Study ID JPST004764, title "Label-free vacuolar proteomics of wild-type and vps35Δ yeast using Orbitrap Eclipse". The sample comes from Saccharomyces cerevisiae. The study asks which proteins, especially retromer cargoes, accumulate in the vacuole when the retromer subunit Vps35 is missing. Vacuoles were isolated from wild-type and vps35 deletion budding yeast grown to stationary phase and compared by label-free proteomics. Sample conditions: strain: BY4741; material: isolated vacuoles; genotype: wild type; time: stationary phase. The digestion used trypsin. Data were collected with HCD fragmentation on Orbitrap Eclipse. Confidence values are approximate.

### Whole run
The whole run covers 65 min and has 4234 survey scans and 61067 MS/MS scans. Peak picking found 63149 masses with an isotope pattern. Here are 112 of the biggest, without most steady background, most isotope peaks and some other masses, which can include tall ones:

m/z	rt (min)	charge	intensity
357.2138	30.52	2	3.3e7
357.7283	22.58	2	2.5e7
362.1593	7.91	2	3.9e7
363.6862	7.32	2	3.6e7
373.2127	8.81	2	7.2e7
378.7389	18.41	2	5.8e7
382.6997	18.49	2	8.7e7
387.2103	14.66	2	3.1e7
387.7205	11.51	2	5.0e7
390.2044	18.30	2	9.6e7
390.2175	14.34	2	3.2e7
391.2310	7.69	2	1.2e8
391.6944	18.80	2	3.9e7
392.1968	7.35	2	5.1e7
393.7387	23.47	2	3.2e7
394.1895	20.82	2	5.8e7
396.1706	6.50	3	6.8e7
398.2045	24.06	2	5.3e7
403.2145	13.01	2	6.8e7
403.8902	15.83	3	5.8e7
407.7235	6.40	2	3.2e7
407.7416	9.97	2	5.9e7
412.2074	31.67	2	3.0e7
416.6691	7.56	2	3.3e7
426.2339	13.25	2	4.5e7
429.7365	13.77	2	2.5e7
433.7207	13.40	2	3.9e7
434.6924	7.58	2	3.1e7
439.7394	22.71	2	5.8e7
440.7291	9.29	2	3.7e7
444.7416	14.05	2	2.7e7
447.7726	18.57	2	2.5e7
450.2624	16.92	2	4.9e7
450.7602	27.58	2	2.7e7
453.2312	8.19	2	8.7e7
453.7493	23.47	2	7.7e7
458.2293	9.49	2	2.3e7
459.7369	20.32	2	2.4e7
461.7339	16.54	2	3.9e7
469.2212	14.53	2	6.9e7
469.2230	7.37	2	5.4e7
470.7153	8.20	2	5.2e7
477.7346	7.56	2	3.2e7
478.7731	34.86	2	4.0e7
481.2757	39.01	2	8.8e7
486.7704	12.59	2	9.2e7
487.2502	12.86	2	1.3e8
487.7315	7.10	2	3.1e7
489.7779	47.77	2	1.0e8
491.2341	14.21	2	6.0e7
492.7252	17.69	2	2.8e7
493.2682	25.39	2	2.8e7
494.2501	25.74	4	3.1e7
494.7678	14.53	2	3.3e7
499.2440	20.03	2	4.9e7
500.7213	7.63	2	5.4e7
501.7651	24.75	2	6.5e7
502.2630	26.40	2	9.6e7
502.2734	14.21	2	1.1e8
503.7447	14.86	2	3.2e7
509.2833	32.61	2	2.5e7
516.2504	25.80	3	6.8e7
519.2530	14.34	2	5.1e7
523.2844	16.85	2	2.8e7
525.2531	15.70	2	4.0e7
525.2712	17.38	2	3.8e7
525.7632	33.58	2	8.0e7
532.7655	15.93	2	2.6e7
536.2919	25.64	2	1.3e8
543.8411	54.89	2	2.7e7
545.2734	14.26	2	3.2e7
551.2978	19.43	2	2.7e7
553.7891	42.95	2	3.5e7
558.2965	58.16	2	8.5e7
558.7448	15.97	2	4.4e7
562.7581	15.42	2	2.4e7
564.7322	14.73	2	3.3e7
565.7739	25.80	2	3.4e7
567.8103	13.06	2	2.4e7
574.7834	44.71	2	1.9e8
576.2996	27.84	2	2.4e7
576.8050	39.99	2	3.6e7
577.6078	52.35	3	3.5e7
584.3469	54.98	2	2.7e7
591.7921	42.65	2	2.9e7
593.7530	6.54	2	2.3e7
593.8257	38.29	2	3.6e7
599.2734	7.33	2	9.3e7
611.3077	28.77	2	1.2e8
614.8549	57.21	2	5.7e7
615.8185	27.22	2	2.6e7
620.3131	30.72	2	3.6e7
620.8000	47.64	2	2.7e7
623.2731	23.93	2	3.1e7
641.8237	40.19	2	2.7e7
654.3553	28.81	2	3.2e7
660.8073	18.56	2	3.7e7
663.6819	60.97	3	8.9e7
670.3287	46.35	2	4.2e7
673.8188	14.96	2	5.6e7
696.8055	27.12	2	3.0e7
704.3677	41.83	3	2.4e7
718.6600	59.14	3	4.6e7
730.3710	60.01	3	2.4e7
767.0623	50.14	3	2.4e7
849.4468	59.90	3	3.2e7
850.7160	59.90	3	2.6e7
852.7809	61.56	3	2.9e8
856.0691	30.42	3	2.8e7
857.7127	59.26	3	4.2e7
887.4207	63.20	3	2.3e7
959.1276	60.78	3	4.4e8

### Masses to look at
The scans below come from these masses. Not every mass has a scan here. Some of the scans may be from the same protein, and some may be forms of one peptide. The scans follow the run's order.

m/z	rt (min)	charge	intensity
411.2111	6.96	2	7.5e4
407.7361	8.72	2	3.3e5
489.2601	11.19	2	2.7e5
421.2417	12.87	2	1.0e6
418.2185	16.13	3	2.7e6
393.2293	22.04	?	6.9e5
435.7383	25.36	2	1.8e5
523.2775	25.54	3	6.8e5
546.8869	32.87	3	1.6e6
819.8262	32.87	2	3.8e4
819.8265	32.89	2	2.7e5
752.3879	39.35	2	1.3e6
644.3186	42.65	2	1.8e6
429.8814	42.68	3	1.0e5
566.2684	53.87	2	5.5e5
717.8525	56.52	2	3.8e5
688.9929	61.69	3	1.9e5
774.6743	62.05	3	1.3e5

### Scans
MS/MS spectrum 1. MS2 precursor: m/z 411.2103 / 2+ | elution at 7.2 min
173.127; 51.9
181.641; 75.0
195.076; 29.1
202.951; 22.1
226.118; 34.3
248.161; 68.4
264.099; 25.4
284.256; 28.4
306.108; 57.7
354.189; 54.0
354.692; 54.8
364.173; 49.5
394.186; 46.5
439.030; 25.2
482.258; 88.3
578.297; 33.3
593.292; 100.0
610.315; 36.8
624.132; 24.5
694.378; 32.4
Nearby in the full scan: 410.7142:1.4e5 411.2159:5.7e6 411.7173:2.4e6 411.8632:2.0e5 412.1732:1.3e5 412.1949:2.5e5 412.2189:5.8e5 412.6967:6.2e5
Fragment matches: 248.161 [y2], 482.258 [y4], 610.315 [y5], 354.189 [y6(2+)], 593.292 [y5-NH3], 195.076 [b2-NH3], 226.118 [internal PQ]
ID: NPQSFTK
Chance of being right: 0.99

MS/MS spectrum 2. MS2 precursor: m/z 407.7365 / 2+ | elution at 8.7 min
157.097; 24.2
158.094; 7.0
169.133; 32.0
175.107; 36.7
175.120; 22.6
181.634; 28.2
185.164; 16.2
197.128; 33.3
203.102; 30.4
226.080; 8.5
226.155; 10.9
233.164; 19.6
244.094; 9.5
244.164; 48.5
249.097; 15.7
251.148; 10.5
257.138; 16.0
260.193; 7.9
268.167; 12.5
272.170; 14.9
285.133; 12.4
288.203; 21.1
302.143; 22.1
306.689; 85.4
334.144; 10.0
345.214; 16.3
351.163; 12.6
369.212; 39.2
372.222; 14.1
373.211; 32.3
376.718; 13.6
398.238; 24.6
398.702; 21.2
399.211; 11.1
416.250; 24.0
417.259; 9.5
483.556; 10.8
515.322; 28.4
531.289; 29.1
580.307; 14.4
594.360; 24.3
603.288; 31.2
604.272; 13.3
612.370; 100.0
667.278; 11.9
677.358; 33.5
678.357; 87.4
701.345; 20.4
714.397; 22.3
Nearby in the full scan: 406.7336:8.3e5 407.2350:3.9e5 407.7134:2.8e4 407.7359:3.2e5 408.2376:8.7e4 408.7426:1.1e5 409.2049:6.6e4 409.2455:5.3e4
Fragment matches: 244.164 [y2], 345.214 [y3], 416.250 [y4], 515.322 [y5], 612.370 [y6], 306.689 [y6(2+)], 203.102 [b2], 226.155 [y2-H2O], 398.238 [y4-H2O], 594.360 [y6-H2O], 175.107 [a2], 268.167 [internal PVA], 369.212 [internal TPVA]
ID: TTPVATPK
Chance of being right: 0.99

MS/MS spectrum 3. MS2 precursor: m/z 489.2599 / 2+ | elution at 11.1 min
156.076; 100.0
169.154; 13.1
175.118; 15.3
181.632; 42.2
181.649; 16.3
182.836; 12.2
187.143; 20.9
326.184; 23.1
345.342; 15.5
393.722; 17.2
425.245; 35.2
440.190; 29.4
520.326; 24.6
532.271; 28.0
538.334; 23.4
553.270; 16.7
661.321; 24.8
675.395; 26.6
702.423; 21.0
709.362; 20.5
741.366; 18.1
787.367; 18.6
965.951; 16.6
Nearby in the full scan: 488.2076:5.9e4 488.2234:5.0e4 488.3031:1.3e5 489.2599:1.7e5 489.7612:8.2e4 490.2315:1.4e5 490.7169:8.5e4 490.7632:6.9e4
Fragment matches: 156.076 [y1], 326.184 [y3], 425.245 [y4], 538.334 [y5], 675.395 [y6], 440.190 [b4], 553.270 [b5], 709.362 [b7], 393.722 [y7-NH3(2+)]
ID: SSQHIVGIH
Chance of being right: 0.99

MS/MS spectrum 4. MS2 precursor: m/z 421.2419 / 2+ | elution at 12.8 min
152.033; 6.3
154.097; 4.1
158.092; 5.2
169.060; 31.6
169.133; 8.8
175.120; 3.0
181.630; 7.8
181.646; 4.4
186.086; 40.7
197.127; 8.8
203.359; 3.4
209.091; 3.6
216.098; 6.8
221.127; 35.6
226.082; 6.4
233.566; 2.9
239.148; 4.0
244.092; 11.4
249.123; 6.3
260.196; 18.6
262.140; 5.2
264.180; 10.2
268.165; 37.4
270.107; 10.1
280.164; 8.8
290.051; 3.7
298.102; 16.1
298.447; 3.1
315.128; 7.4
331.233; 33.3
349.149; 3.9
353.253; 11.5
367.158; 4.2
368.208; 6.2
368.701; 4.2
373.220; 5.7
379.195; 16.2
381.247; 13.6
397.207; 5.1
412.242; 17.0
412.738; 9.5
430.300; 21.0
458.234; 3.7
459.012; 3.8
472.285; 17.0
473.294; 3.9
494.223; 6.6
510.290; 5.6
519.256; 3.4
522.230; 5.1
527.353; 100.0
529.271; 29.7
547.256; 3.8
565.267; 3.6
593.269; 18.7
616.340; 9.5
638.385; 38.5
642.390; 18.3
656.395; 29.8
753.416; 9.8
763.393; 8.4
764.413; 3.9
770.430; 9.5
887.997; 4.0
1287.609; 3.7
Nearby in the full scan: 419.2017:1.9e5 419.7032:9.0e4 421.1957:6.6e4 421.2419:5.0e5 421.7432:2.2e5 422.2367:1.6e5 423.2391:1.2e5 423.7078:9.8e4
Fragment matches: 260.196 [y2], 331.233 [y3], 430.300 [y4], 527.353 [y5], 264.180 [y5(2+)], 656.395 [y6], 770.430 [y7], 186.086 [b2], 315.128 [b3], 638.385 [y6-H2O], 753.416 [y7-NH3], 169.060 [b2-NH3], 298.102 [b3-NH3], 494.223 [b5-NH3], 158.092 [a2], 169.133 [internal PV-CO], 197.127 [internal PV], 216.098 [internal NE-CO], 226.082 [internal NE-H2O], 244.092 [internal NE], 268.165 [internal PVA], 381.247 [internal PVAI], 397.207 [internal EPVA]
ID: ANEPVAIK
Chance of being right: 0.99

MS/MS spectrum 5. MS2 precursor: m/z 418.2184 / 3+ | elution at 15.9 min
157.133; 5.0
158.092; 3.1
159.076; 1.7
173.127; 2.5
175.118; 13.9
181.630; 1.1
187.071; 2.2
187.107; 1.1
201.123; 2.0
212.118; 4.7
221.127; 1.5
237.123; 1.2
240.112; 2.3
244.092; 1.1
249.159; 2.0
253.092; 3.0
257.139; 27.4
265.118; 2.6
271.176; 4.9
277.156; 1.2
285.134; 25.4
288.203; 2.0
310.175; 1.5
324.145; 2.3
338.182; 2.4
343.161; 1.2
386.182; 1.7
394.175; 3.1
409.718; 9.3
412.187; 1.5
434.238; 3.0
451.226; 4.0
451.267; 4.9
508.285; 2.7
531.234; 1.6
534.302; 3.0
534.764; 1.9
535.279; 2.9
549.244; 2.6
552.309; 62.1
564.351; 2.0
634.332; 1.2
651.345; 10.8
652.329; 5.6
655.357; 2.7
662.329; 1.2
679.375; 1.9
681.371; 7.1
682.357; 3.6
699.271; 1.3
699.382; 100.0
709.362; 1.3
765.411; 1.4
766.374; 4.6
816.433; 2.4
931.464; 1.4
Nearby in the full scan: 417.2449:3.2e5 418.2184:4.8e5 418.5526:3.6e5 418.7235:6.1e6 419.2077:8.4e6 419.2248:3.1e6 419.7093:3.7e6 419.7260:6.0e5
Fragment matches: 175.118 [y1], 338.182 [y2], 451.267 [y3], 564.351 [y4], 679.375 [y5], 816.433 [y6], 931.464 [y7], 534.764 [y8(2+)], 158.092 [y1-NH3], 434.238 [y3-NH3], 157.133 [a2]
ID: AIHDHDLIYR
Chance of being right: 0.90

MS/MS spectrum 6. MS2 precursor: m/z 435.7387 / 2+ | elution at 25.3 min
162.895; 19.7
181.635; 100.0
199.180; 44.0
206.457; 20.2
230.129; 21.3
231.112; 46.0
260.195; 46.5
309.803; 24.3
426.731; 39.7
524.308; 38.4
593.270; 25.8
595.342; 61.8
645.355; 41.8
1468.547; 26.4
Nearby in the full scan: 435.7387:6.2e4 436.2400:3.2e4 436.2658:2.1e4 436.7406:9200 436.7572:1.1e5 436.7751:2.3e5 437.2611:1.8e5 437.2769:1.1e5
Fragment matches: 260.195 [y2], 524.308 [y4], 595.342 [y5], 593.270 [b5-H2O], 426.731 [parent-H2O(2+)]
ID: QFATYLK
Chance of being right: 0.98

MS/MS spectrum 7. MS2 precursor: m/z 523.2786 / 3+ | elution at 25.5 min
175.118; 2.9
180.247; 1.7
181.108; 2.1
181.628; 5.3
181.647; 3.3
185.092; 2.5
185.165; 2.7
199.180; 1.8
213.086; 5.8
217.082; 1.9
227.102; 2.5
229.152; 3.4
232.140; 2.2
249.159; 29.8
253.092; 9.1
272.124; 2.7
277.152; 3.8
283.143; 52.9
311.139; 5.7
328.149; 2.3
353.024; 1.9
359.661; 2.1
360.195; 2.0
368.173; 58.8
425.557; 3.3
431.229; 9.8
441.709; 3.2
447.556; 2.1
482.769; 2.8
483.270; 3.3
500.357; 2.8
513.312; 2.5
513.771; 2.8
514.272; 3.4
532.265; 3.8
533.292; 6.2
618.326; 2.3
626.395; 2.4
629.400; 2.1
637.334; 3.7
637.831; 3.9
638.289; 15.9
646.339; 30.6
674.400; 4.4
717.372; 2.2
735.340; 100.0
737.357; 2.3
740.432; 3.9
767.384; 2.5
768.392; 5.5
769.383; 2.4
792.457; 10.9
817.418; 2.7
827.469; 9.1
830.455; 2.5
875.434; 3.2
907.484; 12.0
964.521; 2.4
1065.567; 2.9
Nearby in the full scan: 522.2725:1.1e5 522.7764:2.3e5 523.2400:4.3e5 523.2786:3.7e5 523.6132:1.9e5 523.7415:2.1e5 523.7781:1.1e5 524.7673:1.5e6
Fragment matches: 229.152 [y2], 513.312 [y4], 626.395 [y5], 740.432 [y6], 827.469 [y7], 964.521 [y8], 482.769 [y8(2+)], 1065.567 [y9], 533.292 [y9(2+)], 646.339 [y11(2+)], 431.229 [y11(3+)], 277.152 [b2], 637.334 [y11-H2O(2+)], 637.831 [y11-NH3(2+)], 249.159 [a2], 328.149 [internal PET], 483.270 [y8(2+) M+1]
ID: YIPETHSNLQRPI
Chance of being right: 0.99

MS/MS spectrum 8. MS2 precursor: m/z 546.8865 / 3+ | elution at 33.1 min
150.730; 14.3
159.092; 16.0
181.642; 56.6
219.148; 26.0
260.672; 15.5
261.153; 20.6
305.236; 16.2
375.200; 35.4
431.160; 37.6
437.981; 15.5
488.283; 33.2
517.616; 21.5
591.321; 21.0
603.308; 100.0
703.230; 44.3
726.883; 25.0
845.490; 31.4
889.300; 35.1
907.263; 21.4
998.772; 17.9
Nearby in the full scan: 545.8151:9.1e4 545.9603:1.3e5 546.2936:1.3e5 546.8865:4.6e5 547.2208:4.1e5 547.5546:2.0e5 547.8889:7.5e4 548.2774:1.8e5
Fragment matches: 261.153 [y3], 375.200 [y4], 488.283 [y5], 603.308 [y6], 703.230 [b6], 889.300 [b7], 159.092 [immonium W]
ID: DDGHYDWM(ox)DLNGGK
Chance of being right: 0.90

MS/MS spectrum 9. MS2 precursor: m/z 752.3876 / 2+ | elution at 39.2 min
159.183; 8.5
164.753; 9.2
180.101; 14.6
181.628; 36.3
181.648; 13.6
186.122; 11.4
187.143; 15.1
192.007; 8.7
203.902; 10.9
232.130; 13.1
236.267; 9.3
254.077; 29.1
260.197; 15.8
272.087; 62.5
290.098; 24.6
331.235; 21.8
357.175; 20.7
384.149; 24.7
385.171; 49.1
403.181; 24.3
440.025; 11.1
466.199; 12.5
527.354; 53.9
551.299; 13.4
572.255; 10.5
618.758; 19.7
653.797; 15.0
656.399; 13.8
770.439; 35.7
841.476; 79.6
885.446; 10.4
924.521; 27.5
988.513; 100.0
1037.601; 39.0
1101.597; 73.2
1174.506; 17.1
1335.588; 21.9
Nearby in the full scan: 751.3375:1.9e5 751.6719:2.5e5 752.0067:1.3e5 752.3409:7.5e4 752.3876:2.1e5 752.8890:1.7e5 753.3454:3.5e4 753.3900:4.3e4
Relative to scan 4, the neutral mass is about 662.29 Da heavier. Recurring here: scan 4's y2, y3, y5, y6 and y7.
Fragment matches: 260.197 [y2], 331.235 [y3], 527.354 [y5], 656.399 [y6], 770.439 [y7], 841.476 [y8], 988.513 [y9], 1101.597 [y10], 551.299 [y10(2+)], 290.098 [b3], 403.181 [b4], 1037.601 [y10-CH4SO], 272.087 [b3-H2O], 385.171 [b4-H2O]
ID: DSSIIM(ox)ANEPVAIK
Chance of being right: 0.99

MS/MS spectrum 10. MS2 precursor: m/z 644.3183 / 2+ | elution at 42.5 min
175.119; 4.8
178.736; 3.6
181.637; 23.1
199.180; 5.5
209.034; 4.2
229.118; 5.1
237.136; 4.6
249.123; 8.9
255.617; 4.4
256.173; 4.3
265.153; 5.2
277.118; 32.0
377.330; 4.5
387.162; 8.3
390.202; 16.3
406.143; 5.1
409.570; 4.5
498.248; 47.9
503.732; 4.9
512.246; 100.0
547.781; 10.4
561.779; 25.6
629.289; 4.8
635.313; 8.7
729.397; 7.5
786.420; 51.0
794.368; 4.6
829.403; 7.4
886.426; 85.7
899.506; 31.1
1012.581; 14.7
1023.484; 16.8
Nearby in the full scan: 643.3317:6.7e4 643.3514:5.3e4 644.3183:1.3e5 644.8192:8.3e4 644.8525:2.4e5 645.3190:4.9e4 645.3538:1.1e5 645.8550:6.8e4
Fragment matches: 265.153 [y2], 387.162 [b3], 629.289 [b5], 829.403 [b7], 886.426 [b8], 1023.484 [b9], 512.246 [b9(2+)], 561.779 [b10(2+)], 503.732 [b9-NH3(2+)], 635.313 [parent-H2O(2+)], 229.118 [internal DL], 237.136 [internal HV]
ID: RDDLESLGHVF
Chance of being right: 0.99

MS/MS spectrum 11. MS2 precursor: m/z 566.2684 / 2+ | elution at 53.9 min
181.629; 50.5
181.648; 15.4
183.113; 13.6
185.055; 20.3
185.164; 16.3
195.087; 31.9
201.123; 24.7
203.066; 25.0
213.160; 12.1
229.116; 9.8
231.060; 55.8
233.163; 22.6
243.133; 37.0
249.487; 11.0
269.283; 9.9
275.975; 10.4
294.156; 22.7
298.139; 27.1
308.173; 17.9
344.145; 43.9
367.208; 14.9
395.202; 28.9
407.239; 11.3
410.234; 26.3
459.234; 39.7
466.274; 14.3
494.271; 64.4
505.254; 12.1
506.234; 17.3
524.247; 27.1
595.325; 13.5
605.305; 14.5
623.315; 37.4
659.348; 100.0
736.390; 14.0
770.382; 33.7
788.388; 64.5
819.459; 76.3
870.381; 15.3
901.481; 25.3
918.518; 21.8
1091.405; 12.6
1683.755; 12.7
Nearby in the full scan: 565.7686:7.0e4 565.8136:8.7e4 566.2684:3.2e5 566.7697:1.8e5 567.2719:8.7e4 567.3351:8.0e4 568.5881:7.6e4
Fragment matches: 459.234 [y4], 659.348 [y6], 788.388 [y7], 901.481 [y8], 231.060 [b2], 344.145 [b3], 770.382 [y7-H2O], 203.066 [a2], 294.156 [internal GHV], 308.173 [internal LGH], 395.202 [internal SLGH], 407.239 [internal LGHV]
ID: DDLESLGHVF
Chance of being right: 0.85

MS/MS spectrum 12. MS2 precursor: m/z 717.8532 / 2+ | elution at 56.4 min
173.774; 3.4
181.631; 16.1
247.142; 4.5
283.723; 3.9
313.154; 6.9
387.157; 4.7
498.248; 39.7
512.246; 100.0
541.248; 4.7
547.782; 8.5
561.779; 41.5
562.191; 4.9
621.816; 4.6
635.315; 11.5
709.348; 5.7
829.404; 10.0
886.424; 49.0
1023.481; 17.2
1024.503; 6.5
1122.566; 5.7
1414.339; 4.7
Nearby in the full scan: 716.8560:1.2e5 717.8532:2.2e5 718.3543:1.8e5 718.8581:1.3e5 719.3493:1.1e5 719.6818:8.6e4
Against scan 10, the neutral mass is about 147.07 Da heavier. Recurring here: scan 10's b7, b8, b9, b9(2+) and b10(2+).
Fragment matches: 313.154 [y2], 829.404 [b7], 886.424 [b8], 1023.481 [b9], 512.246 [b9(2+)], 561.779 [b10(2+)], 635.315 [b11(2+)], 247.142 [internal VF]
ID: RDDLESLGHVFF
Chance of being right: 0.99

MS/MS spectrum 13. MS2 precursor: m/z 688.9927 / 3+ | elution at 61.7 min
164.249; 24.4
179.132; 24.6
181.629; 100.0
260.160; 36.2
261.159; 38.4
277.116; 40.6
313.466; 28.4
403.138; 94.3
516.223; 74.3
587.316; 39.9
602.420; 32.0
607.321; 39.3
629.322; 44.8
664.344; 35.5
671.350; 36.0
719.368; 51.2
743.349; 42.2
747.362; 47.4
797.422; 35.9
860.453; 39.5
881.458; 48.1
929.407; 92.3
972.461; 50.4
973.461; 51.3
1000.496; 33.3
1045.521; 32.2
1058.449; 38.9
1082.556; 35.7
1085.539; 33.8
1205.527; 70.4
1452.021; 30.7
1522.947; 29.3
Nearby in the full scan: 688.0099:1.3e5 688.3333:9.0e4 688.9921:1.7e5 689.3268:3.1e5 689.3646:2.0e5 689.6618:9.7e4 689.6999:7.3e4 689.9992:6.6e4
Fragment matches: 403.138 [y3], 516.223 [y4], 743.349 [y6], 929.407 [y8], 1058.449 [y9], 1205.527 [y10], 747.362 [b8], 860.453 [b9], 719.368 [a8]
ID: IGEGSFGVIFEGENILHSC(cam)
Chance of being right: 0.90

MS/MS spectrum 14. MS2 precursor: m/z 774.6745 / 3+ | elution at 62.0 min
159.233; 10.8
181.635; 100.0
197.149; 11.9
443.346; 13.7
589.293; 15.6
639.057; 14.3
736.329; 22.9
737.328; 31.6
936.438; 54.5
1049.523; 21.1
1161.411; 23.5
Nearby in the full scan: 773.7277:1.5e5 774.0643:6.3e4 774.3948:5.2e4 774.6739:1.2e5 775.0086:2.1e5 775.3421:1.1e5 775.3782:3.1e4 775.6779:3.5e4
Fragment matches: 589.293 [y5], 736.329 [y6], 936.438 [y8], 1049.523 [y9]
ID: FDEDPDYDYLISLM(ox)DDALR
Chance of being right: 0.60

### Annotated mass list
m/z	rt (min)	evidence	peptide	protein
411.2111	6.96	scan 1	NPQSFTK	YCK3
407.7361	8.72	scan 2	TTPVATPK	YCK3
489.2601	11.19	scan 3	SSQHIVGIH	YCK3
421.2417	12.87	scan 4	ANEPVAIK	YCK3
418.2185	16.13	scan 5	AIHDHDLIYR	YCK3
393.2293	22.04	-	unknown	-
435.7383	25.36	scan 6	QFATYLK	YCK3
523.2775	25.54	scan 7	YIPETHSNLQRPI	YCK3
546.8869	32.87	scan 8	DDGHYDWM(ox)DLNGGK	YCK3
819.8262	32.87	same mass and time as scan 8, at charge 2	DDGHYDWM(ox)DLNGGK	YCK3
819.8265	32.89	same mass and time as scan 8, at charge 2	DDGHYDWM(ox)DLNGGK	YCK3
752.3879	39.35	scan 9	DSSIIM(ox)ANEPVAIK	YCK3
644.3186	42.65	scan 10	RDDLESLGHVF	YCK3
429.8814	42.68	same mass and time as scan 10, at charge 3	RDDLESLGHVF	YCK3
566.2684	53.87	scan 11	DDLESLGHVF	YCK3
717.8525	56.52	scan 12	RDDLESLGHVFF	YCK3
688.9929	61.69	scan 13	IGEGSFGVIFEGENILHSC(cam)	YCK3
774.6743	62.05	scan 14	FDEDPDYDYLISLM(ox)DDALR (uncertain)	YCK3, if the peptide is right

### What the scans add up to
- Scans 1, 2, 3, 4, 5, 6, 7, 8, 9, 10, 11, 12 and 13: 13 peptides of Casein kinase I homolog 3 (YCK3, P39962). These scans cover residues 5-13, 20-38, 47-60, 140-149, 233-244, 289-295, 326-339, 379-386, 405-411 and 425-437 of its 524 residues. Scan 14 may belong here too.